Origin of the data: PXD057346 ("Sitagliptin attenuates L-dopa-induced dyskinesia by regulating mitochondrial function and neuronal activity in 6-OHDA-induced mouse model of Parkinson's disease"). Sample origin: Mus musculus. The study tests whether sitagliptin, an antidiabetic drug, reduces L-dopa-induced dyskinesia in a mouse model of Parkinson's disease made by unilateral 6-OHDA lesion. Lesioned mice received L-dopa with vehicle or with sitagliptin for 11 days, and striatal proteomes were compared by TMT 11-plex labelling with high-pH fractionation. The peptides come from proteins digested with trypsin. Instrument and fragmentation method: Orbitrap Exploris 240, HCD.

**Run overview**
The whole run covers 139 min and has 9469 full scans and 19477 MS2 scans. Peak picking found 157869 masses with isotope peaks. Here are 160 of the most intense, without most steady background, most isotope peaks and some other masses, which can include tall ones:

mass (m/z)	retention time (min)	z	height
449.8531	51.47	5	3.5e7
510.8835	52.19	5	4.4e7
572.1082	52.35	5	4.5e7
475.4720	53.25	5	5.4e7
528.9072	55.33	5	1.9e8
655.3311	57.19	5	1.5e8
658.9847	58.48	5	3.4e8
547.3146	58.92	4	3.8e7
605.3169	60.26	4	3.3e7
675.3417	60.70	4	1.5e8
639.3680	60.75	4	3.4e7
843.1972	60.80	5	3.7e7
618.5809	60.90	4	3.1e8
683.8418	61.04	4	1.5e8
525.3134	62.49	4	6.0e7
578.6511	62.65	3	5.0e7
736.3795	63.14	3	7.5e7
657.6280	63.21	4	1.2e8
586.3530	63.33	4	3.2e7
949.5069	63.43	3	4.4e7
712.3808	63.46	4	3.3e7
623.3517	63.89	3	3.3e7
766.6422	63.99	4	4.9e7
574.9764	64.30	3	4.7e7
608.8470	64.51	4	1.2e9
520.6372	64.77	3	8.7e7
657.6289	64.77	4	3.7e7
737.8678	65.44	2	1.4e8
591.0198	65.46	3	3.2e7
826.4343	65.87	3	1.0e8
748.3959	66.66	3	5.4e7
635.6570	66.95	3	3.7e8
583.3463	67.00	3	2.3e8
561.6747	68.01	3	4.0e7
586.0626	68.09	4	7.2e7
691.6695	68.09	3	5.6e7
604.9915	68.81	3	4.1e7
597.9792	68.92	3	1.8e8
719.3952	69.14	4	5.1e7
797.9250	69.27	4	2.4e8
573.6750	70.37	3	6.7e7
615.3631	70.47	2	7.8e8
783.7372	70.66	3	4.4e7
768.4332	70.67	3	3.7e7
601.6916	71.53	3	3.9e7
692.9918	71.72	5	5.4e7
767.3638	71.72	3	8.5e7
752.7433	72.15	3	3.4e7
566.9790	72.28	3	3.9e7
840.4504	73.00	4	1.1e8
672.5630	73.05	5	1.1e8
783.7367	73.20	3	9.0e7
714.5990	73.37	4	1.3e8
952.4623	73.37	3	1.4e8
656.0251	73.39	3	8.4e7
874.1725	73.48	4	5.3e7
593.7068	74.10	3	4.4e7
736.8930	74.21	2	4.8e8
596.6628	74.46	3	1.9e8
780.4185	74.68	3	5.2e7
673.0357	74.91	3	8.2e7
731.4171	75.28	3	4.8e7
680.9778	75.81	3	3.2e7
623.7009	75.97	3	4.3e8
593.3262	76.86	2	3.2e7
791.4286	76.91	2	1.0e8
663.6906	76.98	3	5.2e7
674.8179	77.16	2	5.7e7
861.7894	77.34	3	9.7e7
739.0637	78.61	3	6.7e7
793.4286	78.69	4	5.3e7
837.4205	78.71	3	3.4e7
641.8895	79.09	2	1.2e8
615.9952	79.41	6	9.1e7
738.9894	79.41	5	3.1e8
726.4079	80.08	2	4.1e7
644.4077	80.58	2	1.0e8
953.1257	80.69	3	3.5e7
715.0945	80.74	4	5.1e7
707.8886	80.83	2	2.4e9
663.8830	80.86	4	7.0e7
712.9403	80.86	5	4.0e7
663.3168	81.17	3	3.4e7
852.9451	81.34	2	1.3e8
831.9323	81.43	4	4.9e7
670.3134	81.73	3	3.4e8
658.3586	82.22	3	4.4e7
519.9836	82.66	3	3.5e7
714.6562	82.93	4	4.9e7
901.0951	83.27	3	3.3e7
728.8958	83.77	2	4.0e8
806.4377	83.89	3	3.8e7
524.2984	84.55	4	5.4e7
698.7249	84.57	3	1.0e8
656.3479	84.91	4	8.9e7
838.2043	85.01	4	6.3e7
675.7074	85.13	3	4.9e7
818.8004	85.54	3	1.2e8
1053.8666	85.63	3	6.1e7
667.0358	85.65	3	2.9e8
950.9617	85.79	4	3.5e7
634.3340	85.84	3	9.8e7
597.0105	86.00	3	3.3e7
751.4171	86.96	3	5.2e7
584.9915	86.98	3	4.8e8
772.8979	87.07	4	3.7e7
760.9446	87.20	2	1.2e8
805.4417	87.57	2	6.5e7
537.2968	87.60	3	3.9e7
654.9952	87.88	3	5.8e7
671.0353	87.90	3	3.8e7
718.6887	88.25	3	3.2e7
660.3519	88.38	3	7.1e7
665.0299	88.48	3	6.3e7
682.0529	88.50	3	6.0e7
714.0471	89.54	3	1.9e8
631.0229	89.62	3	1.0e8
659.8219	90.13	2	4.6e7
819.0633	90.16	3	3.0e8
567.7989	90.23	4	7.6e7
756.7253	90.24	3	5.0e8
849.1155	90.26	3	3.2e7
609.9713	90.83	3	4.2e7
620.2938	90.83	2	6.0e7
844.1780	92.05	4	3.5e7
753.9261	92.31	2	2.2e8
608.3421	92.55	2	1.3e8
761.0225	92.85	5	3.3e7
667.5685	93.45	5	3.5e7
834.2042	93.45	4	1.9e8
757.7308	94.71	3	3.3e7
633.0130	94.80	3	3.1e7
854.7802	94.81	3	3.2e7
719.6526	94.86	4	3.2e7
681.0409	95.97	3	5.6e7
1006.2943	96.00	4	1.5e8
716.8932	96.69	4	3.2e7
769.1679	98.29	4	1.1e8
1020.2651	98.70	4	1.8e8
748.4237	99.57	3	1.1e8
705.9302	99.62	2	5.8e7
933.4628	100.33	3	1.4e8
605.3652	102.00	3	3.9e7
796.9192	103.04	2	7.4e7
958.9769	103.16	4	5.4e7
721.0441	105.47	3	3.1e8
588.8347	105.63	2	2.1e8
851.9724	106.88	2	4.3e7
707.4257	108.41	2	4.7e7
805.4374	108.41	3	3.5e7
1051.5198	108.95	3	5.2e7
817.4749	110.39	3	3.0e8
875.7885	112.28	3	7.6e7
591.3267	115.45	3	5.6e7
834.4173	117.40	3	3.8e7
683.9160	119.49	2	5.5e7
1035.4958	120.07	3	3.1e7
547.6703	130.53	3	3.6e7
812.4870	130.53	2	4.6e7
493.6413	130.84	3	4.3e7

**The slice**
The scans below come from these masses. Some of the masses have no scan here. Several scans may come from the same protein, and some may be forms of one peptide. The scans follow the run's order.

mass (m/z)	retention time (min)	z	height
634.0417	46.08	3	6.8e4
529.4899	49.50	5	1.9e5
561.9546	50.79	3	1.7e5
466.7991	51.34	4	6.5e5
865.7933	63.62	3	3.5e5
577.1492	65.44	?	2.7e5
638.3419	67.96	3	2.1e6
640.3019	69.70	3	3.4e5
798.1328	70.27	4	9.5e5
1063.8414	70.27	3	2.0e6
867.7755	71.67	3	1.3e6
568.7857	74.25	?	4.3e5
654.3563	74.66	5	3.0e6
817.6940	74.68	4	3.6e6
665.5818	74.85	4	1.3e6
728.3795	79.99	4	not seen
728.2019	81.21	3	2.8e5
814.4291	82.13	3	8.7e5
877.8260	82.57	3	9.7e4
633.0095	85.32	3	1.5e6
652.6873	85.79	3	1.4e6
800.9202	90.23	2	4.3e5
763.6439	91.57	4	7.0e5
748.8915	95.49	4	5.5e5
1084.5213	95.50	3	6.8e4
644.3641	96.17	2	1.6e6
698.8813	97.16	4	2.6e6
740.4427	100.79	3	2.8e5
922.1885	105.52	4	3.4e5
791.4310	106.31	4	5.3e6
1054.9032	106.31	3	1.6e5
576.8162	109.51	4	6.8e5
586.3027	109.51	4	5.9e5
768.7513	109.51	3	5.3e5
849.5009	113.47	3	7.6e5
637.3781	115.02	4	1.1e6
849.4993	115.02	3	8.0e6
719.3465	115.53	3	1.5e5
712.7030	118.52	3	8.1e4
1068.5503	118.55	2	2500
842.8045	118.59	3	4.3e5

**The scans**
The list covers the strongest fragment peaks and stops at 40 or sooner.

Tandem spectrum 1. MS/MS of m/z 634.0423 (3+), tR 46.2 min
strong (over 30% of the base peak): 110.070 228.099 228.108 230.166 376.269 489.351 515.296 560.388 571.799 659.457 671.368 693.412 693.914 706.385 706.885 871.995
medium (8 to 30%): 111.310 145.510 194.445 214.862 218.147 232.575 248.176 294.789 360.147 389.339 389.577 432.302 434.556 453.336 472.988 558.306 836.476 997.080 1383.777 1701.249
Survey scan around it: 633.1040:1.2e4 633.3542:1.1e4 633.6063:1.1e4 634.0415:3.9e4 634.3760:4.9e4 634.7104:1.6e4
ID: (+229.16)-GIDNRTQQVVAIK(+229.16) (prob. 99%)
From: Serine/threonine-protein kinase 26 (Stk26, Q99JT2)
Peak annotations: b3 at 515.30; y10(2+) isotope at 693.91; y10(2+) at 693.41; y1 at 376.27; y3 at 560.39; cleaved tag at 230.17; b11(2+) isotope at 706.89; y4 at 659.46; y2 at 489.35; b8(2+) at 571.80; b11(2+) at 706.39

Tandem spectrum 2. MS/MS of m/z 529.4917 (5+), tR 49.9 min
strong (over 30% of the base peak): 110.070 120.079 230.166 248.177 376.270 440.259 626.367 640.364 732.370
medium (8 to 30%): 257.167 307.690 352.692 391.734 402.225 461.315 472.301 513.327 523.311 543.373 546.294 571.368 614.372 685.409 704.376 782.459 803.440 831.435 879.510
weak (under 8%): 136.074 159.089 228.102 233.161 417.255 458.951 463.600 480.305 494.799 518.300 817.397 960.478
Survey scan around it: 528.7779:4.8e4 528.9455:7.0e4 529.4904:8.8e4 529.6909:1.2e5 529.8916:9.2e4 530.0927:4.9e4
ID: FLREWVESM(+15.99)GGK(+229.16)VPPATHK(+229.16) (prob. 90%)
From: Hsc70-interacting protein (St13, Q99L47)
Peak annotations: Imm-H at 110.07; Imm-F at 120.08; y6(2+) at 440.26; y1 at 376.27; cleaved tag at 230.17; b5 at 732.37; y6 at 879.51; y5 at 782.46; y2 at 513.33; GGK(+229.16) internal at 472.30; y3 at 614.37; y5(2+) at 391.73; a5 at 704.38; GGK(+229.16)V internal at 571.37; b4 at 546.29; b6 at 831.44; a6 at 803.44; y2(2+) at 257.17; y3(2+) at 307.69; y4 at 685.41; b7 at 960.48; Imm-W at 159.09; a2 at 233.16; a4 at 518.30; b3 at 417.26

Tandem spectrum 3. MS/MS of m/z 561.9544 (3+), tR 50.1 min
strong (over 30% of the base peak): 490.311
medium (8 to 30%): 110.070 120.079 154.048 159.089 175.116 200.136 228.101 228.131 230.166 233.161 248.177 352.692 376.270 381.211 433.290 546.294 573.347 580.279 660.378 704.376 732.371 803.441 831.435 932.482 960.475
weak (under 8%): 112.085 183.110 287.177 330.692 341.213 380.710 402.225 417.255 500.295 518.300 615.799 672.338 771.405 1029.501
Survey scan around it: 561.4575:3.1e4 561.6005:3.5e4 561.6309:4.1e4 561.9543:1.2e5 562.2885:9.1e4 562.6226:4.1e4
Compared with scan 2, the neutral mass is about 959.58 Da lighter. The peaks in common include scan 2's b3, b4, b5, b6, b7 and y1.
ID: FLREWVESM(+15.99)GGK(+229.16) (prob. 99%)
From: Hsc70-interacting protein (St13, Q99L47)
Peak annotations: y3 at 490.31; b5 at 732.37; cleaved tag at 230.17; y2 at 433.29; Imm-F at 120.08; y1 at 376.27; a6 at 803.44; a5 at 704.38; a7 at 932.48; b4 at 546.29; b7 at 960.48; b6 at 831.44; y5-CH4SO at 660.38; y4-CH4SO at 573.35; Imm-W at 159.09; a2 at 233.16; b8-H2O at 1029.50; b3 at 417.26; a4 at 518.30; Imm-R-NH3 at 112.09

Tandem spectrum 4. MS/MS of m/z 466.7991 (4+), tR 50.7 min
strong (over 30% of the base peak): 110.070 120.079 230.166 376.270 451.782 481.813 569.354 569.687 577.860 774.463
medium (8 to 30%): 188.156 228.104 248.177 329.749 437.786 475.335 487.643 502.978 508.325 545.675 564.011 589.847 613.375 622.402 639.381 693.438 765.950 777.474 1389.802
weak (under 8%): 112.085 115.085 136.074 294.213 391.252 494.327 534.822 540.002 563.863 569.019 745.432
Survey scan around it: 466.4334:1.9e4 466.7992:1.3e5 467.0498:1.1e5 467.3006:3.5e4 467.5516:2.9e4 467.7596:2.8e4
ID: (+229.16)-K(+229.16)VSELRAFVK(+229.16) (prob. 99%)
From: Hsc70-interacting protein (St13, Q99L47)
Peak annotations: y1 at 376.27; b4(2+) at 451.78; cleaved tag at 230.17; Imm-F at 120.08; b6-NH3(2+) at 577.86; y6(2+) at 481.81; y2 at 475.34; y3 at 622.40; y4 at 693.44; b7-NH3(2+) at 613.38; b5(2+) at 508.33; y9(2+) at 639.38; y8(2+) at 589.85; b1(2+) at 294.21; Imm-R-NH3 at 112.09; b6(3+) at 391.25

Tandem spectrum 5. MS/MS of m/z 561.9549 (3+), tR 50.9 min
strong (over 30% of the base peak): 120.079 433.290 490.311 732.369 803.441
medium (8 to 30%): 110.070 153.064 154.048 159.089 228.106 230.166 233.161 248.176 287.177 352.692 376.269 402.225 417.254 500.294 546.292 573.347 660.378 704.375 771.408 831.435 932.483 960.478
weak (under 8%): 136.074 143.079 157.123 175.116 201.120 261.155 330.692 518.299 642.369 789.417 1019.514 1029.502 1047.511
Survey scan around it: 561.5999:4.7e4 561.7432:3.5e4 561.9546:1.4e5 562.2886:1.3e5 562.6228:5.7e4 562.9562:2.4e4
Same precursor as scan 3. The peaks in common include that scan's b3, b4, b5, b6, b7, y1, y2 and y3.
ID: FLREWVESM(+15.99)GGK(+229.16) (prob. 99%)
From: Hsc70-interacting protein (St13, Q99L47)
Peak annotations: y3 at 490.31; b5 at 732.37; a6 at 803.44; Imm-F at 120.08; y2 at 433.29; a5 at 704.38; y1 at 376.27; cleaved tag at 230.17; b6 at 831.44; y5-CH4SO at 660.38; a7 at 932.48; b4 at 546.29; b7 at 960.48; y4-CH4SO at 573.35; b3 at 417.25; Imm-W at 159.09; a2 at 233.16; b8-H2O at 1029.50; a8 at 1019.51; a4 at 518.30; y6-CH4SO at 789.42; b2 at 261.16; b8 at 1047.51

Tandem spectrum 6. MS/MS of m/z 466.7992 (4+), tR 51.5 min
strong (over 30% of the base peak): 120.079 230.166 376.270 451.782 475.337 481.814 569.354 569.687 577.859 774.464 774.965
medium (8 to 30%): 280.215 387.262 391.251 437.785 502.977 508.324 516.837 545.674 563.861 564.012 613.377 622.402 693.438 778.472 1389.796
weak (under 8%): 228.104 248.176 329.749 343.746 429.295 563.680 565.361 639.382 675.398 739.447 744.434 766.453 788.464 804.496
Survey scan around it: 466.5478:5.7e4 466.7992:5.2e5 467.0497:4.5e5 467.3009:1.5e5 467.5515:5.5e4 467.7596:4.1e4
Same precursor as scan 4. The peaks in common include scan 4's b5(2+), b6(3+), y1, y2, y3, y4, y6(2+) and y9(2+).
ID: (+229.16)-K(+229.16)VSELRAFVK(+229.16) (prob. 99%)
From: Hsc70-interacting protein (St13, Q99L47)
Peak annotations: y1 at 376.27; b4(2+) at 451.78; y6(2+) at 481.81; b6-NH3(2+) at 577.86; Imm-F at 120.08; cleaved tag at 230.17; y2 at 475.34; y4 at 693.44; b7-NH3(2+) at 613.38; y3 at 622.40; b6(3+) at 391.25; b3(2+) at 387.26; b5(2+) at 508.32; y9(2+) at 639.38; b2(2+) at 343.75

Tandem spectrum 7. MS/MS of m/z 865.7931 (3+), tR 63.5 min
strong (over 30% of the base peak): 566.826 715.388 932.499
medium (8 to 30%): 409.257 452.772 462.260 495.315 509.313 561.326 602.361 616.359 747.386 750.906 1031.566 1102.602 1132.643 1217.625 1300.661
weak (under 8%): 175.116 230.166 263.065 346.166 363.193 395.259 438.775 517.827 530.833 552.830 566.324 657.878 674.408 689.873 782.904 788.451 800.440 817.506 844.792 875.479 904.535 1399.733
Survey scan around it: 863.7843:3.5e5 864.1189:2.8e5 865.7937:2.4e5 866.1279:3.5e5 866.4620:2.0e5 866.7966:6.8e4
ID: (+229.16)-K(+229.16)TESIDVM(+15.99)DAVGSNIVVSTR (prob. 99%)
From: NADH-ubiquinone oxidoreductase 75 kDa subunit, mitochondrial (Ndufs1, Q91VD9)
Peak annotations: b6(2+) at 566.83; y9 at 932.50; b7(2+) at 616.36; y10 at 1031.57; y11 at 1102.60; b9(2+) at 747.39; b6 at 1132.64; y12 at 1217.63; b4(2+) at 452.77; y13-CH4SO at 1300.66; b3(2+) at 409.26; b5(2+) at 509.31; y4 at 462.26; y5 at 561.33; y1 at 175.12; b10(2+) at 782.90; y8 at 875.48; cleaved tag at 230.17; b4 at 904.54; y3 at 363.19; y7 at 788.45; y14-CH4SO at 1399.73; b3 at 817.51; b8(2+) at 689.87; y6 at 674.41; M(+15.99)D internal at 263.07; y3-NH3 at 346.17

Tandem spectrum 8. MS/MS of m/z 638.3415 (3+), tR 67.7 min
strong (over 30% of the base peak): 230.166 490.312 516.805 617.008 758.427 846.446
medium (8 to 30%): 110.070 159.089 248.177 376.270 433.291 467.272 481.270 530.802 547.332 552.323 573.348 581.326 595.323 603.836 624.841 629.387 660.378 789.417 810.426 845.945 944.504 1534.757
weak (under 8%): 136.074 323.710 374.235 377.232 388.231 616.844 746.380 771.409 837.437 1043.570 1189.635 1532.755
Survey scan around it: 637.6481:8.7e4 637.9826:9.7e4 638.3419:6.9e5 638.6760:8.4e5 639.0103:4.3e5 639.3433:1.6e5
Compared with scan 5, this peptide measures about 229.16 Da heavier. Recurring here: scan 5's y1, y2 and y3. Shifted by that mass: scan 5's b7 to 1189.64.
ID: (+229.16)-FLREWVESM(+15.99)GGK(+229.16) (prob. 99%)
From: Hsc70-interacting protein (St13, Q99L47)
Peak annotations: precursor-CH4SO(3+) at 617.01; y3 at 490.31; b4-NH3 at 758.43; cleaved tag at 230.17; y5-CH4SO at 660.38; Imm-W at 159.09; b5-NH3 at 944.50; b7(2+) at 595.32; y6-CH4SO at 789.42; y1 at 376.27; y4-CH4SO at 573.35; y2 at 433.29; b6(2+) at 530.80; b5(2+) at 481.27; b3-NH3 at 629.39; b1 at 377.23; b4(2+) at 388.23; b7 at 1189.64; b3(2+) at 323.71; b6-NH3 at 1043.57

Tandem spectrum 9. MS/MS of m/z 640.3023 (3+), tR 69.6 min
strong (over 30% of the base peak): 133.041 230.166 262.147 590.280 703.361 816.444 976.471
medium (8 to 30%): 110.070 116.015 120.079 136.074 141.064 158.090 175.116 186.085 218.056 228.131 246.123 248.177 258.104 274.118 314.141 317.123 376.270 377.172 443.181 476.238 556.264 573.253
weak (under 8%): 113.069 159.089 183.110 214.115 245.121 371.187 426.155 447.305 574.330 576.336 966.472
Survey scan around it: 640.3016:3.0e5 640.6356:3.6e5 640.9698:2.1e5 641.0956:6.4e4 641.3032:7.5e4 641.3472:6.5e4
ID: NAQELAC(+57.02)GVC(+57.02)LLNVDSR (prob. 99%)
From: Synergin gamma (Synrg, Q5SV85)
Peak annotations: y2 at 262.15; y6 at 703.36; y8 at 976.47; y5 at 590.28; Imm-C(cam) at 133.04; y7 at 816.44; y1 at 175.12; a2 at 158.09; C(+57.02)L-CO internal at 246.12; b4 at 443.18; b3 at 314.14; y3 at 377.17; y4 at 476.24; C(+57.02)GV internal at 317.12; y5-NH3 at 573.25; QE internal at 258.10; C(+57.02)L internal at 274.12; b2 at 186.09; C(+57.02)G internal at 218.06; LN internal at 228.13; b5 at 556.26; y2-NH3 at 245.12; QEL internal at 371.19; NV internal at 214.12; b4-NH3 at 426.16

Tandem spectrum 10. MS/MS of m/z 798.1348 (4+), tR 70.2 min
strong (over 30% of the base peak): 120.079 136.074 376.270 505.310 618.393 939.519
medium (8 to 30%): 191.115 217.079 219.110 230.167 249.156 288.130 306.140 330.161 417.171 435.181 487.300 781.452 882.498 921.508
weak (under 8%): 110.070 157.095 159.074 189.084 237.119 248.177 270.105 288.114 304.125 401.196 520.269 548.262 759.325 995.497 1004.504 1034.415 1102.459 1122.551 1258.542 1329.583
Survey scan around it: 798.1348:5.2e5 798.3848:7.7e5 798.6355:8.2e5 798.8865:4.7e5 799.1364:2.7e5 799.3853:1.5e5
ID: FASEIAGVDDLGTTGRGNDM(+15.99)QVGTYIEK(+229.16) (prob. 90%)
From: NADH-ubiquinone oxidoreductase 75 kDa subunit, mitochondrial (Ndufs1, Q91VD9)
Peak annotations: y2 at 505.31; y3 at 618.39; Imm-Y at 136.07; Imm-F at 120.08; y1 at 376.27; y6 at 939.52; y4 at 781.45; b2 at 219.11; a2 at 191.12; cleaved tag at 230.17; SE internal at 217.08; b4-H2O at 417.17; b4 at 435.18; y6-H2O at 921.51; b3 at 306.14; SEI internal at 330.16; b3-H2O at 288.13; y5 at 882.50; y2-H2O at 487.30; ASE-H2O internal at 270.11; a5 at 520.27; ASEI internal at 401.20; ASE internal at 288.11; SE-CO internal at 189.08; AS internal at 159.07; GV internal at 157.10; b5 at 548.26

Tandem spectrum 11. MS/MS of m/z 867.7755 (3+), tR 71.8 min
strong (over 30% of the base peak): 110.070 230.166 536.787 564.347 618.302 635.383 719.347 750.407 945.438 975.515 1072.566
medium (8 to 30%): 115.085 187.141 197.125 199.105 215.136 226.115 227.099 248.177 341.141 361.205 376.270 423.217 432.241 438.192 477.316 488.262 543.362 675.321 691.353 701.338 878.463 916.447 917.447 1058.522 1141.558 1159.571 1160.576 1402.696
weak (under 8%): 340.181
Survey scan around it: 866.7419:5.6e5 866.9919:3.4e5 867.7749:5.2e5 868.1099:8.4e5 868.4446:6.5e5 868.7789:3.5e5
ID: (+229.16)-MAGETPELTLEQPPQDASTK(+229.16) (prob. 98%)
From: Predicted gene 45808 (Gm45808, A0A1B0GSH8)
Peak annotations: b5 at 719.35; y8(2+) at 536.79; b7 at 945.44; y8 at 1072.57; b4 at 618.30; y4 at 635.38; cleaved tag at 230.17; y7 at 975.52; y5 at 750.41; y3 at 564.35; y1 at 376.27; PE internal at 227.10; y7(2+) at 488.26; y2 at 477.32; b9-H2O at 1141.56; b8 at 1058.52; LT internal at 215.14; y6 at 878.46; b5-H2O at 701.34; PPQD internal at 438.19; a5 at 691.35; QP internal at 226.12; b9 isotope at 1160.58; a7 at 917.45; LT-CO internal at 187.14; PQD internal at 341.14; b9 at 1159.57; b1 at 361.21; TP internal at 199.11; b2 at 432.24; LT-H2O internal at 197.13; PEL internal at 340.18

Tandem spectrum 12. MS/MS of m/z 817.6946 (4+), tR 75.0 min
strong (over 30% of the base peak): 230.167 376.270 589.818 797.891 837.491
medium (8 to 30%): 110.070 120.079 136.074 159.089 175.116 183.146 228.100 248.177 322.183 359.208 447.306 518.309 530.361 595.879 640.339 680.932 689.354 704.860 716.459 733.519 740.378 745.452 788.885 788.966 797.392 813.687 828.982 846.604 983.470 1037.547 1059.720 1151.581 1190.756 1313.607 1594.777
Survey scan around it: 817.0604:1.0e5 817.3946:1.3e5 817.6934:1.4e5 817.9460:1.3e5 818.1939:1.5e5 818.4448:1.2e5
ID: (+229.16)-EK(+229.16)PSYDTEADPSEGLMNVLK(+229.16)K(+229.16) (prob. 99%)
From: Calcyclin-binding protein (Cacybp, Q9CXW3)
Peak annotations: b10(2+) at 797.89; b6(2+) at 589.82; cleaved tag at 230.17; y11(2+) at 837.49; y1 at 376.27; b8(2+) at 704.86; y3 at 846.60; y8(2+) at 680.93; b9(2+) at 740.38; y2 at 733.52; Imm-Y at 136.07; b7(2+) at 640.34; b10 at 1594.78; y6(2+) at 595.88; y5(2+) at 530.36; y11-NH3(2+) at 828.98; y6 at 1190.76; b2 at 716.46; y10(2+) at 788.97; b10-H2O(2+) at 788.89; b1 at 359.21; y9(2+) at 745.45; y5 at 1059.72

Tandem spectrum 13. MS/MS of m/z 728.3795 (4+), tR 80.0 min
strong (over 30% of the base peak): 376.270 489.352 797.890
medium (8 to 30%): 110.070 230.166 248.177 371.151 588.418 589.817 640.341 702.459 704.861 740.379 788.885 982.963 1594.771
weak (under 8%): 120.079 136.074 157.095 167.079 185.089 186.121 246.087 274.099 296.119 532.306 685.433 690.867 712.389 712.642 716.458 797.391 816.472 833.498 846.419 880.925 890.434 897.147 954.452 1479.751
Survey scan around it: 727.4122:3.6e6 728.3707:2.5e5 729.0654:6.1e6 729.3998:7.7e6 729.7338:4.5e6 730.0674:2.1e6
Relative to scan 12, this peptide measures about 357.26 Da lighter. Shared peaks include scan 12's b2, b6(2+), b7(2+), b8(2+), b9(2+), b10, b10(2+) and y1. Moved by the same mass: scan 12's y3 to 489.35 (y2 here), y5 to 702.46 (y4 here), y6 to 833.50 (y5 here).
ID: (+229.16)-EK(+229.16)PSYDTEADPSEGLMNVLK(+229.16) (prob. 99%)
From: Calcyclin-binding protein (Cacybp, Q9CXW3)
Peak annotations: b10(2+) at 797.89; y2 at 489.35; y1 at 376.27; b6(2+) at 589.82; b8(2+) at 704.86; y4 at 702.46; cleaved tag at 230.17; b9(2+) at 740.38; b14(2+) at 982.96; y3 at 588.42; b10-H2O(2+) at 788.89; b10 at 1594.77; b7(2+) at 640.34; ADPS internal at 371.15; b12-H2O(2+) at 880.93; MN internal at 246.09; y5 at 833.50; b2 at 716.46; PS-H2O internal at 167.08; b11(2+) at 846.42; b13(2+) at 954.45; y5-NH3 at 816.47; b5(2+) at 532.31; PS internal at 185.09; Imm-Y at 136.07; b9 at 1479.75; PS-CO internal at 157.10; y4-NH3 at 685.43; SEG internal at 274.10

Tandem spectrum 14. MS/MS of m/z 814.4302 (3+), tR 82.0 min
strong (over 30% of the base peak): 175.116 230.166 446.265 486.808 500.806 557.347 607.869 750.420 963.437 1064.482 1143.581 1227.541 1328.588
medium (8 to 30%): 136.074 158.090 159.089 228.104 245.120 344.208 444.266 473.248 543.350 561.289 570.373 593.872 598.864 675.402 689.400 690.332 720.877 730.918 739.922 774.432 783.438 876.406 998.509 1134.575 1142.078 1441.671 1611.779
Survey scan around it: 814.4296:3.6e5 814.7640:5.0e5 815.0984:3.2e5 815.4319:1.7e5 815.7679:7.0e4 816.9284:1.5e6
ID: (+229.16)-NEK(+229.16)GLLTYTSWEDALSR (prob. 99%)
From: NADH-ubiquinone oxidoreductase 75 kDa subunit, mitochondrial (Ndufs1, Q91VD9)
Peak annotations: y4 at 446.27; b5(2+) at 500.81; b6(2+) at 557.35; b7(2+) at 607.87; cleaved tag at 230.17; y11 at 1328.59; y10 at 1227.54; y1 at 175.12; y8 at 963.44; y9 at 1064.48; Imm-W at 159.09; b8(2+) at 689.40; b13(2+) at 998.51; y5 at 561.29; y12 at 1441.67; b4(2+) at 444.27; b7-H2O(2+) at 598.86; b10-H2O(2+) at 774.43; b9(2+) at 739.92; b10(2+) at 783.44; y7 at 876.41; y6 at 690.33; b2 at 473.25; b1 at 344.21; b9-H2O(2+) at 730.92; y2-NH3 at 245.12; y14 at 1611.78; Imm-Y at 136.07; y1-NH3 at 158.09

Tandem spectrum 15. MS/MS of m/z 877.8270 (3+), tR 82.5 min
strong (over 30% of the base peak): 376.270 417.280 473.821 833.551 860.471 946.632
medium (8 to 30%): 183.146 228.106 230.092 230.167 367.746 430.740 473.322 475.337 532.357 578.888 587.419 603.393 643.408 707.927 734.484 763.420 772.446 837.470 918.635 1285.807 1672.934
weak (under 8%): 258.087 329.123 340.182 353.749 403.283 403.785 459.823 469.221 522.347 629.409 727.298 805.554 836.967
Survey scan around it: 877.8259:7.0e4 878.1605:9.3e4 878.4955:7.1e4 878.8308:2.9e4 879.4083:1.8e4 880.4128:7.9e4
ID: (+229.16)-K(+229.16)FVIPLEEEEVPC(+57.02)AGVK(+229.16) (prob. 99%)
From: DNA excision repair protein ERCC-1 (Ercc1, P07903)
Peak annotations: y6 at 860.47; b4 at 946.63; b4(2+) at 473.82; b3 at 833.55; b3(2+) at 417.28; y1 at 376.27; b7(2+) at 643.41; b8(2+) at 707.93; y3 at 532.36; y4 at 603.39; b9(2+) at 772.45; y5 at 763.42; cleaved tag at 230.17; b6(2+) at 578.89; b2 at 734.48; b10(2+) isotope at 837.47; b1 at 587.42; y6(2+) at 430.74; PC(+57.02)-CO internal at 230.09; b7 at 1285.81; y2 at 475.34; b2(2+) at 367.75; b10 at 1672.93; a4 at 918.64; b10(2+) at 836.97; b5(2+) at 522.35; PLEEEE internal at 727.30; PLEE internal at 469.22; PC(+57.02)A internal at 329.12; PC(+57.02) internal at 258.09; a3 at 805.55; PLE internal at 340.18

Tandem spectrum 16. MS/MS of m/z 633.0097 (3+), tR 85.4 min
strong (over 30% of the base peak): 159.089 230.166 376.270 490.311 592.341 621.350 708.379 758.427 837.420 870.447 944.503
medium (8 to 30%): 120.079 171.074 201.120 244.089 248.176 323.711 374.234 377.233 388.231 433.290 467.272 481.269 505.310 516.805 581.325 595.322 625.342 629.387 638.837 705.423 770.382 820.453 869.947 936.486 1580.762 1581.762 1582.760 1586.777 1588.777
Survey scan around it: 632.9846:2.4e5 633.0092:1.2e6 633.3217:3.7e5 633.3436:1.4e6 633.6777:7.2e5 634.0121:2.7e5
Compared with scan 8, the neutral mass is about 16.00 Da lighter. Shared peaks include that scan's b1, b3(2+), b4(2+), b5(2+), b7(2+), y1, y2 and y3.
ID: (+229.16)-FLREWVESMGGK(+229.16) (prob. 99%)
From: Hsc70-interacting protein (St13, Q99L47)
Peak annotations: y3 at 490.31; cleaved tag at 230.17; b4-NH3 at 758.43; Imm-W at 159.09; y5 at 708.38; y6 at 837.42; y1 at 376.27; b5-NH3 at 944.50; y4 at 621.35; b7(2+) at 595.32; b3-NH3 at 629.39; Imm-F at 120.08; y2 at 433.29; b3(2+) at 323.71; y7 at 936.49; b1 at 377.23; b4(2+) at 388.23; b8(2+) at 638.84; b5(2+) at 481.27

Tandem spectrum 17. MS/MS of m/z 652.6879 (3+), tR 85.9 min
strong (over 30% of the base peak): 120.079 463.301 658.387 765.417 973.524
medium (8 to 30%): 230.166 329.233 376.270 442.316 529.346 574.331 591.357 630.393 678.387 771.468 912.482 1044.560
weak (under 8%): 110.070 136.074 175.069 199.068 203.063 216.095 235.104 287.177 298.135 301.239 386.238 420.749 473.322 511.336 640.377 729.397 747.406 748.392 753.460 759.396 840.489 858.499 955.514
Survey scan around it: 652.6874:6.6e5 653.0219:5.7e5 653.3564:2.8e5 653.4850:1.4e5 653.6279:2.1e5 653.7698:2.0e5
ID: (+229.16)-VISELSDAFSSQSK(+229.16) (prob. 99%)
From: Sorbin and SH3 domain containing 1 (Sorbs1, A0A5F8MPJ2)
Peak annotations: b4 at 658.39; Imm-F at 120.08; y2 at 463.30; b7 at 973.52; y5 at 765.42; y4 at 678.39; y1 at 376.27; cleaved tag at 230.17; b5 at 771.47; b8 at 1044.56; y3 at 591.36; b2 at 442.32; y3-NH3 at 574.33; b1 at 329.23; b3 at 529.35; y6 at 912.48; a4 at 630.39; b6 at 858.50; b4-H2O at 640.38; b6-H2O at 840.49; a1 at 301.24; b7-H2O at 955.51; b3-H2O at 511.34; SD internal at 203.06; SS internal at 175.07; FS internal at 235.10; SQ internal at 216.10; y3-H2O(2+) at 287.18; y5-NH3 at 748.39; y5-H2O at 747.41; b5-H2O at 753.46

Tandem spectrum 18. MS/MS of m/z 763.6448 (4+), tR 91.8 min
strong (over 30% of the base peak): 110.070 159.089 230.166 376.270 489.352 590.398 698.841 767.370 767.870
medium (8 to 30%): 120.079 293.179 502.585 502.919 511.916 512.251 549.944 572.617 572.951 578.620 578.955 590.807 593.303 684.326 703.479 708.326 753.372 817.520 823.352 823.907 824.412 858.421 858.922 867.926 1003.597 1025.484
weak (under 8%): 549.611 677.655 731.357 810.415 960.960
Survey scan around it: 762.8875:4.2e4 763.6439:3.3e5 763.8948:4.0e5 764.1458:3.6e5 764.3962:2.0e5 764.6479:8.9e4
ID: (+229.16)-FTDDDK(+229.16)TDHLSWEWNLTIK(+229.16) (prob. 99%)
From: Rho GDP-dissociation inhibitor 1 (Arhgdia, Q99PT1)
Peak annotations: b8(2+) at 698.84; y3 at 590.40; y1 at 376.27; y2 at 489.35; Imm-W at 159.09; b9(2+) isotope at 767.87; Imm-H at 110.07; b9(2+) at 767.37; cleaved tag at 230.17; b9(3+) isotope at 512.25; y4 at 703.48; b9(3+) at 511.92; b11(3+) isotope at 578.96; y5 at 817.52; b10(2+) isotope at 824.41; b4 at 708.33; b5 at 823.35; b10(2+) at 823.91; b11-H2O(2+) isotope at 858.92; b3 at 593.30; b11(3+) at 578.62; b11-H2O(2+) at 858.42; b10(3+) isotope at 549.94; Imm-F at 120.08; y6 at 1003.60; b6(2+) at 590.81; b10(3+) at 549.61

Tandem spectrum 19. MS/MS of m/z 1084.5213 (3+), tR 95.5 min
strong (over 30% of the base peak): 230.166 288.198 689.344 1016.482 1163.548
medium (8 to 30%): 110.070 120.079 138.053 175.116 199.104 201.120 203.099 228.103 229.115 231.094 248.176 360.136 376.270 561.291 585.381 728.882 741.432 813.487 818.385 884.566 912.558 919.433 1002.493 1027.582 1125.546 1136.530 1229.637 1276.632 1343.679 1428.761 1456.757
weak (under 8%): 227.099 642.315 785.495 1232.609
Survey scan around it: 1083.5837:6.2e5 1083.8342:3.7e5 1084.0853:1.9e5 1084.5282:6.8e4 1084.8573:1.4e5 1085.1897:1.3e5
ID: DLLNK(+229.16)VDSDNLC(+57.02)TEEIFPTEGAGTDLR (prob. 99%)
From: NADH-ubiquinone oxidoreductase 75 kDa subunit, mitochondrial (Ndufs1, Q91VD9)
Peak annotations: y10 at 1016.48; y2 at 288.20; y11 at 1163.55; cleaved tag at 230.17; y7 at 689.34; b5 at 813.49; b7 at 1027.58; b6 at 912.56; b9 at 1229.64; b10 at 1343.68; a2 at 201.12; y1 at 175.12; b2 at 229.12; y12 at 1276.63; y8 at 818.39; Imm-F at 120.08; b11(2+) at 728.88; y5 at 561.29; y9 at 919.43; PT internal at 199.10; b11 at 1456.76; a11 at 1428.76; TEE internal at 360.14; TE-CO internal at 203.10; a6 at 884.57; TE internal at 231.09; LNK(+229.16) internal at 585.38; a5 at 785.50

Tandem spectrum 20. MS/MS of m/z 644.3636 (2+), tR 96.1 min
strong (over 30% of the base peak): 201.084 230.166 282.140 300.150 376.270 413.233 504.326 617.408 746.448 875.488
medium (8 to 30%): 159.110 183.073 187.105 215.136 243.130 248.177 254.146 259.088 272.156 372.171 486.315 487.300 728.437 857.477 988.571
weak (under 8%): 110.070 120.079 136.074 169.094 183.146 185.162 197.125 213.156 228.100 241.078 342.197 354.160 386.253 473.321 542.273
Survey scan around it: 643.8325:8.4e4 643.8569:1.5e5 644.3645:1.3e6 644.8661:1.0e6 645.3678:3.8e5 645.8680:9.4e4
ID: (+42.01)-ASVLEELQK(+229.16) (prob. 99%)
From: Calcyclin-binding protein (Cacybp, Q9CXW3)
Peak annotations: b3-H2O at 282.14; b3 at 300.15; y2 at 504.33; y1 at 376.27; y3 at 617.41; cleaved tag at 230.17; y4 at 746.45; y5 at 875.49; b4 at 413.23; b2 at 201.08; LE internal at 243.13; a3 at 272.16; y2-NH3 at 487.30; y6 at 988.57; LEE internal at 372.17; LE-CO internal at 215.14; b2-H2O at 183.07; SV-CO internal at 159.11; y5-H2O at 857.48; y4-H2O at 728.44; EE internal at 259.09; y2-H2O at 486.32; SV internal at 187.11; VL internal at 213.16; b5 at 542.27; SV-H2O internal at 169.09; VL-CO internal at 185.16; VLE internal at 342.20; LEE-H2O internal at 354.16; EE-H2O internal at 241.08

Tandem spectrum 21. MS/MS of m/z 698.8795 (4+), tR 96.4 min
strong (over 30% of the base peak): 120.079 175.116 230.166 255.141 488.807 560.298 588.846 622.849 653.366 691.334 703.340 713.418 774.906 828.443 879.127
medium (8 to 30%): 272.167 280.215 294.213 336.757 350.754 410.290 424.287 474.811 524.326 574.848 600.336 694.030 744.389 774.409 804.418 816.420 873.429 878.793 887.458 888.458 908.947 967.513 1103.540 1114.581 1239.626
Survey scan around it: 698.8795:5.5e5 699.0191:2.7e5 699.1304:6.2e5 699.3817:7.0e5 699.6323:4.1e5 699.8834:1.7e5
ID: (+229.16)-K(+229.16)LFEAEEQDLFRDIQSLPR (prob. 99%)
From: EH domain-containing protein 3 (Ehd3, Q9QXY6)
Peak annotations: b9(2+) at 774.91; y10(2+) at 622.85; b6(2+) at 588.85; y2-NH3 at 255.14; b4(2+) at 488.81; y6 at 713.42; cleaved tag at 230.17; y1 at 175.12; Imm-F at 120.08; b7(2+) at 653.37; y7 at 828.44; b5(2+) at 524.33; b13(3+) at 694.03; y2 at 272.17; b15(3+) at 774.41; y15(2+) at 908.95; y9-NH3 at 1114.58; y5 at 600.34; y12(2+) at 744.39; y18(2+) at 1103.54; b1(2+) at 294.21; y8-NH3 at 967.51; b2(2+) at 350.75; y14(2+) at 873.43; b3(2+) at 424.29
Another precursor seems to contribute: (+229.16)-AVC(+57.02)MLSNTTAIAEAWAR/3 at m/z 698.69, with b3 at 560.30; b4 at 691.33; y6 at 703.34; b5 at 804.42; y7 at 816.42; y8 at 887.46

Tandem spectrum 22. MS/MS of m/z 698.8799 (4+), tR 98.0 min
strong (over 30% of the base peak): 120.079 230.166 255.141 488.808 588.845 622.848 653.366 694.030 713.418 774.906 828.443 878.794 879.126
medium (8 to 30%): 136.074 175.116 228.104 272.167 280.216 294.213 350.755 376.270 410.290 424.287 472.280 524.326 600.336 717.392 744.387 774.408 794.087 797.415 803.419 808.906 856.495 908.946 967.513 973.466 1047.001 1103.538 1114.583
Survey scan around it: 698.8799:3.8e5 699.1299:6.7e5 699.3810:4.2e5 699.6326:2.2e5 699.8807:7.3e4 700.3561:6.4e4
Same precursor as scan 21, but 2 min later. The peaks in common include scan 21's y2, y5, y6, y7, y10(2+), y12(2+), y15(2+) and y18(2+).
ID: (+229.16)-K(+229.16)LFEAEEQDLFRDIQSLPR (prob. 99%)
From: EH domain-containing protein 3 (Ehd3, Q9QXY6)
Peak annotations: y10(2+) at 622.85; b9(2+) at 774.91; b6(2+) at 588.85; Imm-F at 120.08; y6 at 713.42; cleaved tag at 230.17; b13(3+) at 694.03; y2-NH3 at 255.14; b7(2+) at 653.37; b4(2+) at 488.81; y7 at 828.44; b5(2+) at 524.33; y2 at 272.17; y15(2+) at 908.95; b3(2+) at 424.29; y17(2+) at 1047.00; y1 at 175.12; b15(3+) at 774.41; y8-NH3 at 967.51; y13(2+) at 808.91; b16(3+) at 803.42; b8(2+) at 717.39; y5 at 600.34; b2(2+) at 350.76; y9-NH3 at 1114.58; y16(2+) at 973.47; y12(2+) at 744.39; y18(2+) at 1103.54; b1(2+) at 294.21; y4 at 472.28

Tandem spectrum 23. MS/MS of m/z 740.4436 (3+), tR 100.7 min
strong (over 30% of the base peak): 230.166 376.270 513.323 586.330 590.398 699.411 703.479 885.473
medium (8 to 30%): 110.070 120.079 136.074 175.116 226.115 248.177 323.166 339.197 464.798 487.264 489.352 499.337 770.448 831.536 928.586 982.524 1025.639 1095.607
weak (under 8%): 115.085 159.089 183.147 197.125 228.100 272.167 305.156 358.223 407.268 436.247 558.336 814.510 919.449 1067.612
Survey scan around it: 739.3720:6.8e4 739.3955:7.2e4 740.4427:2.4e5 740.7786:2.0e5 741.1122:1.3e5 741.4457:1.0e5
ID: (+229.16)-QEVLADPLVPPQLTIK(+229.16) (prob. 99%)
From: NADH-ubiquinone oxidoreductase 75 kDa subunit, mitochondrial (Ndufs1, Q91VD9)
Peak annotations: b6 at 885.47; y7(2+) at 513.32; b3 at 586.33; y3 at 590.40; y1 at 376.27; y4 at 703.48; b4 at 699.41; cleaved tag at 230.17; b2 at 487.26; b5 at 770.45; PQ internal at 226.12; y7 at 1025.64; y6 at 928.59; y2 at 489.35; y6(2+) at 464.80; b8 at 1095.61; y5 at 831.54; PPQ internal at 323.17; b7 at 982.52; PQL internal at 339.20; y5-NH3 at 814.51; y5-H2O(2+) at 407.27; VP internal at 197.13; PPQL internal at 436.25; a8 at 1067.61; b1 at 358.22; a3 at 558.34

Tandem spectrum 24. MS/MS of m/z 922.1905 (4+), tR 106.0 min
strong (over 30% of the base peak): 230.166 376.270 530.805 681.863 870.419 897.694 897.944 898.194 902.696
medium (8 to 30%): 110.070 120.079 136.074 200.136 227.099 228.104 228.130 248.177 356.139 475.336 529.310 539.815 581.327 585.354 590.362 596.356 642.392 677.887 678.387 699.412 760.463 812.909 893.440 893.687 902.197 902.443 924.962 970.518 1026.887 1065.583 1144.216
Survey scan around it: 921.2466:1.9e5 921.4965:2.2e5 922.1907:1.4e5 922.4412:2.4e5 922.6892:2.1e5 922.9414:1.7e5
ID: no peptide assigned

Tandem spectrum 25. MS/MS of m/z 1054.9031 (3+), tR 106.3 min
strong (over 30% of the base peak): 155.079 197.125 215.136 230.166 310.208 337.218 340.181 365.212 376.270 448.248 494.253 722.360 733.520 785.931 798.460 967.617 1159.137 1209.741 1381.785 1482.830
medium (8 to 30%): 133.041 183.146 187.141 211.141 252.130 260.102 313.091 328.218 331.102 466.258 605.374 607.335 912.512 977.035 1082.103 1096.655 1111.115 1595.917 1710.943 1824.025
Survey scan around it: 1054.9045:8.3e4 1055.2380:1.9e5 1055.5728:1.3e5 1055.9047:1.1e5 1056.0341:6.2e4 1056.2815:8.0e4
ID: LTLVC(+57.02)STAPGPLELDLTGDLESFK(+229.16)K(+229.16) (prob. 99%)
From: Rho GDP-dissociation inhibitor 1 (Arhgdia, Q99PT1)
Peak annotations: b3-H2O at 310.21; cleaved tag at 230.17; y4 at 967.62; y8 at 1381.79; y1 at 376.27; y9 at 1482.83; y17(2+) at 1159.14; PG internal at 155.08; y6 at 1209.74; b2-H2O at 197.13; y10(2+) at 798.46; b2 at 215.14; PLE internal at 340.18; PGPLE internal at 494.25; PGPL internal at 365.21; y2 at 733.52; y11 at 1710.94; PGPLEL internal at 607.34; y10 at 1595.92; Imm-C(cam) at 133.04; y5 at 1096.66; y15(2+) at 1082.10; y6(2+) at 605.37; VC(+57.02) internal at 260.10; a2 at 187.14; PGP internal at 252.13; y12 at 1824.03; PL internal at 211.14; PL-CO internal at 183.15; b3 at 328.22; y13(2+) at 977.04; y12(2+) at 912.51

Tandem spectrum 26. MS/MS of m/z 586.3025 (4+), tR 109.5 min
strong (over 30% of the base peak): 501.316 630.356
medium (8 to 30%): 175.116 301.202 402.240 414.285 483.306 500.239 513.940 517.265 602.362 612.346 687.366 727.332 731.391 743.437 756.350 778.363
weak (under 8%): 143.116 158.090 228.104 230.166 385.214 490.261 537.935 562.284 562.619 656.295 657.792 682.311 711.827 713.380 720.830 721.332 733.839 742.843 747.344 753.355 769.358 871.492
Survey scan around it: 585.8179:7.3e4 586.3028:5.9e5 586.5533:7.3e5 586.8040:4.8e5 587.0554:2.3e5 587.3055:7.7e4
ID: (+229.16)-ALSEIAGITLPYDTLDQVR + a calcium ion in place of two protons (+37.947 Da) (site open) (prob. 90%)
From: NADH-ubiquinone oxidoreductase 75 kDa subunit, mitochondrial (Ndufs1, Q91VD9)
Peak annotations: b4 at 630.36; b3 at 501.32; a4 at 602.36; b2 at 414.29; y3 at 402.24; y1 at 175.12; b3-H2O at 483.31; b1 at 301.20; b5 at 743.44; y4 at 517.27; y6 at 731.39; y13-NH3(2+) at 756.35; b4-H2O at 612.35; y4-NH3 at 500.24; cleaved tag at 230.17; y3-NH3 at 385.21; y6-H2O at 713.38; y1-NH3 at 158.09; b7 at 871.49

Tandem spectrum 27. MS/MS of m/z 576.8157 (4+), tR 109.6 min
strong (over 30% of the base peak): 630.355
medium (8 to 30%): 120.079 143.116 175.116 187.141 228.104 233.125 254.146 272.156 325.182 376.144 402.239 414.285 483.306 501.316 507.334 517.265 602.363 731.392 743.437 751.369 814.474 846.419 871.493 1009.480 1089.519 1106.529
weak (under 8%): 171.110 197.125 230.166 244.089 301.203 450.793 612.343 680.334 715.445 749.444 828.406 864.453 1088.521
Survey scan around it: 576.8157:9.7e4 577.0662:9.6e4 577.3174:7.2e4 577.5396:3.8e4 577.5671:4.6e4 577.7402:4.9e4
Relative to scan 26, the neutral mass is about 37.95 Da lighter. Recurring here: scan 26's b3, b4, b5, b7, y1, y3, y4 and y6.
ID: (+229.16)-ALSEIAGITLPYDTLDQVR (prob. 98%)
From: NADH-ubiquinone oxidoreductase 75 kDa subunit, mitochondrial (Ndufs1, Q91VD9)
Peak annotations: b4 at 630.36; b5 at 743.44; y4 at 517.27; y9 at 1106.53; b7 at 871.49; y7 at 846.42; a4 at 602.36; b3 at 501.32; y6 at 731.39; GIT internal at 272.16; y3 at 402.24; GIT-H2O internal at 254.15; PYD internal at 376.14; b3-H2O at 483.31; b2 at 414.29; y8 at 1009.48; GI-CO internal at 143.12; y1 at 175.12; b6 at 814.47; y9-H2O isotope at 1089.52; b1 at 301.20; y9-H2O at 1088.52; GI internal at 171.11; DQ internal at 244.09; y7-H2O at 828.41; cleaved tag at 230.17; a5 at 715.45; b4-H2O at 612.34

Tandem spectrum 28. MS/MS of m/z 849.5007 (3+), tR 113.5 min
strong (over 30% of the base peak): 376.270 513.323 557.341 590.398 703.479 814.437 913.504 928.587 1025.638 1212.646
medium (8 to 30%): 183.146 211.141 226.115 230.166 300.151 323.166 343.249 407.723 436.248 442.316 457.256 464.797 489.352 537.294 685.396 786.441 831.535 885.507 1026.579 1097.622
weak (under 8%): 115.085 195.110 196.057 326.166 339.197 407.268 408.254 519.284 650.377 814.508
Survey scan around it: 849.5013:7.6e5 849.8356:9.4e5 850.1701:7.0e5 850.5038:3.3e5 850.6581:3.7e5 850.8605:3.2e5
Compared with scan 23, the neutral mass is about 327.17 Da heavier. Recurring here: scan 23's y2, y3, y4, y5, y6, y6(2+), y7 and y7(2+). Moved by the same mass: scan 23's b1 to 685.40 (b4 here), b2 to 814.44 (b5 here), b3 to 913.50 (b6 here), b4 to 1026.58 (b7 here), b5 to 1097.62 (b8 here).
ID: (+229.16)-LVN(+0.98)QEVLADPLVPPQLTIK(+229.16) (prob. 99%)
From: NADH-ubiquinone oxidoreductase 75 kDa subunit, mitochondrial (Ndufs1, Q91VD9)
Peak annotations: b5 at 814.44; y7(2+) at 513.32; y7 at 1025.64; b6 at 913.50; b9 at 1212.65; y3 at 590.40; y4 at 703.48; y1 at 376.27; b3 at 557.34; y6 at 928.59; y2 at 489.35; PQ internal at 226.12; b4 at 685.40; cleaved tag at 230.17; y6(2+) at 464.80; b8 at 1097.62; PL internal at 211.14; PL-CO internal at 183.15; b7 at 1026.58; y5 at 831.54; b2 at 442.32; PPQ internal at 323.17; b1 at 343.25; a5 at 786.44; PPQL internal at 436.25; LAD internal at 300.15; a6 at 885.51; PPQLT internal at 537.29; y5-NH3 at 814.51; DPL internal at 326.17; PQL internal at 339.20; y5-H2O(2+) at 407.27; PP internal at 195.11; PPQLTI internal at 650.38

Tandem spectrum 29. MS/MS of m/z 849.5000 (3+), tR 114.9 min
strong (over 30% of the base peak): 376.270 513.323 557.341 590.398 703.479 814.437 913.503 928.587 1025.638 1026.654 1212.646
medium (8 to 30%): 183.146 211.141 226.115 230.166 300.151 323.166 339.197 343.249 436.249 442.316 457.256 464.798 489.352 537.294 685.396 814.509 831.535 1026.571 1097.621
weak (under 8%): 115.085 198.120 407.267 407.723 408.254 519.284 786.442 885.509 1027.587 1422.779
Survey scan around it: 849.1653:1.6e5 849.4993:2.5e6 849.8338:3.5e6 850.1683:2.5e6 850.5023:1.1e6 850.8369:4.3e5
Same precursor as scan 28. The peaks in common include scan 28's y2, y3, y4, y5, y6, y6(2+), y7 and y7(2+).
ID: (+229.16)-LVN(+0.98)QEVLADPLVPPQLTIK(+229.16) (prob. 99%)
From: NADH-ubiquinone oxidoreductase 75 kDa subunit, mitochondrial (Ndufs1, Q91VD9)
Peak annotations: y7(2+) at 513.32; y7 at 1025.64; b3 at 557.34; b5 at 814.44; b9 at 1212.65; b6 at 913.50; y3 at 590.40; y4 at 703.48; y1 at 376.27; y6 at 928.59; PQ internal at 226.12; b2 at 442.32; y2 at 489.35; b4 at 685.40; PL-CO internal at 183.15; y6(2+) at 464.80; y5 at 831.54; b8 at 1097.62; PL internal at 211.14; cleaved tag at 230.17; b1 at 343.25; PPQ internal at 323.17; LAD internal at 300.15; PPQL internal at 436.25; PQL internal at 339.20; PPQLT internal at 537.29; y5-NH3 at 814.51; a6 at 885.51; b11 at 1422.78; a5 at 786.44; y5-H2O(2+) at 407.27; PQ-CO internal at 198.12

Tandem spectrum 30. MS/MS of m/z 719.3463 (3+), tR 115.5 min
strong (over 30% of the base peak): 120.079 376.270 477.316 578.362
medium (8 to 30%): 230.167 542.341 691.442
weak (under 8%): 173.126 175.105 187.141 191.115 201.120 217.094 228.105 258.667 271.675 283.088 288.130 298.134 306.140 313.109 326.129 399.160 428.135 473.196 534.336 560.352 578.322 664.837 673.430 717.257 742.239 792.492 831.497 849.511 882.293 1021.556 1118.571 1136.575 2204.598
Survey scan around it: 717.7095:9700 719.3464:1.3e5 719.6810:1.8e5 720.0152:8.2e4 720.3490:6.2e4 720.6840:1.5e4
ID: not identified

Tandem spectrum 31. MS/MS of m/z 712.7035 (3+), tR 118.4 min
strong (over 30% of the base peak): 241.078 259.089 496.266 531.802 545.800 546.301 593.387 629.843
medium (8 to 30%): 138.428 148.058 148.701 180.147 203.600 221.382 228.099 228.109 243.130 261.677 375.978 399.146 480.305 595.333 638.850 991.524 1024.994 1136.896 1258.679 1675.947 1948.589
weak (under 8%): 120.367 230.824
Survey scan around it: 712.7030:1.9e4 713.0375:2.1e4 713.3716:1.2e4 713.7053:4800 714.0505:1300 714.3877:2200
ID: (+229.16)-LHLPADDVVSIIEEVEE (prob. 90%)
From: Neurosecretory protein VGF (Vgf, Q0VGU4)
Peak annotations: b7(2+) at 496.27; b10-H2O(2+) at 629.84; b3 at 593.39; b8(2+) isotope at 546.30; b8(2+) at 545.80; y2-H2O at 259.09; PADD internal at 399.15; b2 at 480.31; IE internal at 243.13; b9(2+) at 595.33; b7 at 991.52; b10(2+) at 638.85; y1 at 148.06; b10-H2O at 1258.68

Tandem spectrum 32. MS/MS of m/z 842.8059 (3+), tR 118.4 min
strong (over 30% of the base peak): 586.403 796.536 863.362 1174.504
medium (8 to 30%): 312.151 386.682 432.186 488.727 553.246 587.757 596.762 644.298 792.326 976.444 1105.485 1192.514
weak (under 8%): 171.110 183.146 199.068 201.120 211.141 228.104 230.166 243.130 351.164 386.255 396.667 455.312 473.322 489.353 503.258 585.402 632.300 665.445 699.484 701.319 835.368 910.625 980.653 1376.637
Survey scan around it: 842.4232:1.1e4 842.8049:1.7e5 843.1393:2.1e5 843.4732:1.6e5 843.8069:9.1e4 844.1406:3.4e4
ID: (+229.16)-GTDEC(+57.02)AIESIAVAAIPIPK(+229.16)L (prob. 99%)
From: Dipeptidyl peptidase 1 (Ctsc, P97821)
Peak annotations: y3 at 586.40; b6 at 863.36; y5 at 796.54; b9-H2O at 1174.50; b7 at 976.44; b9 at 1192.51; b8 at 1105.49; b5 at 792.33; y4 at 699.48; a6 at 835.37; IP-CO internal at 183.15; y6(2+) at 455.31; cleaved tag at 230.17; b4 at 632.30; b3 at 503.26; AV internal at 171.11; b11 at 1376.64; y2 at 489.35; y7 at 980.65; IE internal at 243.13; IP internal at 211.14; PIPK(+229.16) internal at 665.45; SI internal at 201.12

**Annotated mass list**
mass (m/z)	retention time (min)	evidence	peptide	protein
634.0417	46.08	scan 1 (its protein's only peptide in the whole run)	(+229.16)-GIDNRTQQVVAIK(+229.16)	Stk26 (rests on one peptide)
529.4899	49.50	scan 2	FLREWVESM(+15.99)GGK(+229.16)VPPATHK(+229.16)	St13
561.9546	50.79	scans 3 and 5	FLREWVESM(+15.99)GGK(+229.16)	St13
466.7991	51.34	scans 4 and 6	(+229.16)-K(+229.16)VSELRAFVK(+229.16)	St13
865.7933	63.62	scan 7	(+229.16)-K(+229.16)TESIDVM(+15.99)DAVGSNIVVSTR	Ndufs1
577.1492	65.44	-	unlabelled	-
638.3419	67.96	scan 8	(+229.16)-FLREWVESM(+15.99)GGK(+229.16)	St13
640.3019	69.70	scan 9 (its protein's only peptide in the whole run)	NAQELAC(+57.02)GVC(+57.02)LLNVDSR	Synrg (rests on one peptide)
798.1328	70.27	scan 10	FASEIAGVDDLGTTGRGNDM(+15.99)QVGTYIEK(+229.16)	Ndufs1
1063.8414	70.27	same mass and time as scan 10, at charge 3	FASEIAGVDDLGTTGRGNDM(+15.99)QVGTYIEK(+229.16)	Ndufs1
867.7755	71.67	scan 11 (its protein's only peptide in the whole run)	(+229.16)-MAGETPELTLEQPPQDASTK(+229.16)	Predicted gene 45808 (A0A1B0GSH8) (rests on one peptide)
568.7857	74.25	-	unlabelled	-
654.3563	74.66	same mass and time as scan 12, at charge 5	(+229.16)-EK(+229.16)PSYDTEADPSEGLMNVLK(+229.16)K(+229.16)	Cacybp
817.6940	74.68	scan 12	(+229.16)-EK(+229.16)PSYDTEADPSEGLMNVLK(+229.16)K(+229.16)	Cacybp
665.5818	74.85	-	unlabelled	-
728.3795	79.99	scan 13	(+229.16)-EK(+229.16)PSYDTEADPSEGLMNVLK(+229.16)	Cacybp
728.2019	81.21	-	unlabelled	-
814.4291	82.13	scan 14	(+229.16)-NEK(+229.16)GLLTYTSWEDALSR	Ndufs1
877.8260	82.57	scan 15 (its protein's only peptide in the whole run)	(+229.16)-K(+229.16)FVIPLEEEEVPC(+57.02)AGVK(+229.16)	Ercc1 (rests on one peptide)
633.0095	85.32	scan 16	(+229.16)-FLREWVESMGGK(+229.16)	St13
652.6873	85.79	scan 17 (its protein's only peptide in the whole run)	(+229.16)-VISELSDAFSSQSK(+229.16)	Sorbs1 (rests on one peptide)
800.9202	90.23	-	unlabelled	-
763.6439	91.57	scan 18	(+229.16)-FTDDDK(+229.16)TDHLSWEWNLTIK(+229.16)	Arhgdia
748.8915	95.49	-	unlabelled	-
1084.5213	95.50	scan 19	DLLNK(+229.16)VDSDNLC(+57.02)TEEIFPTEGAGTDLR	Ndufs1
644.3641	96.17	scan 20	(+42.01)-ASVLEELQK(+229.16)	Cacybp
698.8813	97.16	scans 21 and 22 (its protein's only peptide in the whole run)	(+229.16)-K(+229.16)LFEAEEQDLFRDIQSLPR	Ehd3 (rests on one peptide)
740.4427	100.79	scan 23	(+229.16)-QEVLADPLVPPQLTIK(+229.16)	Ndufs1
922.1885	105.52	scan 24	unlabelled	-
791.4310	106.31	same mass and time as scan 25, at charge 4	LTLVC(+57.02)STAPGPLELDLTGDLESFK(+229.16)K(+229.16)	Arhgdia
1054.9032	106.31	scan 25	LTLVC(+57.02)STAPGPLELDLTGDLESFK(+229.16)K(+229.16)	Arhgdia
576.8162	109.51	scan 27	(+229.16)-ALSEIAGITLPYDTLDQVR	Ndufs1
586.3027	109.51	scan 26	(+229.16)-ALSEIAGITLPYDTLDQVR, carrying a calcium ion in place of two protons (+37.947 Da) at an undetermined site	Ndufs1
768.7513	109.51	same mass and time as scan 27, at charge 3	(+229.16)-ALSEIAGITLPYDTLDQVR	Ndufs1
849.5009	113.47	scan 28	(+229.16)-LVN(+0.98)QEVLADPLVPPQLTIK(+229.16)	Ndufs1
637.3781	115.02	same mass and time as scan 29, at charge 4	(+229.16)-LVN(+0.98)QEVLADPLVPPQLTIK(+229.16)	Ndufs1
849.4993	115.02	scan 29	(+229.16)-LVN(+0.98)QEVLADPLVPPQLTIK(+229.16)	Ndufs1
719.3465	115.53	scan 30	unlabelled	-
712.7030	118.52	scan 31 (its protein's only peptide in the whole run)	(+229.16)-LHLPADDVVSIIEEVEE	Vgf (rests on one peptide)
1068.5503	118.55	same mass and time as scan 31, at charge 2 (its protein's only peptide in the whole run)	(+229.16)-LHLPADDVVSIIEEVEE	Vgf (rests on one peptide)
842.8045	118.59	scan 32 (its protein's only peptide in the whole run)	(+229.16)-GTDEC(+57.02)AIESIAVAAIPIPK(+229.16)L	Ctsc (rests on one peptide)

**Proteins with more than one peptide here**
- Scans 2, 3, 4, 5, 6, 8 and 16: 3 peptides of Hsc70-interacting protein (St13, Q99L47). These scans cover residues 5-14 and 30-48 of its 371 residues.
- Scans 7, 10, 14, 19, 23, 26, 27, 28 and 29: 7 peptides of NADH-ubiquinone oxidoreductase 75 kDa subunit, mitochondrial (Ndufs1, Q91VD9). These scans cover residues 185-212, 247-266, 309-325, 356-382, 625-643 and 674-692 of its 727 residues.
- Scans 12, 13 and 20: 3 peptides of Calcyclin-binding protein (Cacybp, Q9CXW3). These scans cover residues 2-10 and 178-198 of its 229 residues.
- Scans 18 and 25: 2 peptides of Rho GDP-dissociation inhibitor 1 (Arhgdia, Q99PT1). These scans cover residues 75-99 and 181-199 of its 204 residues.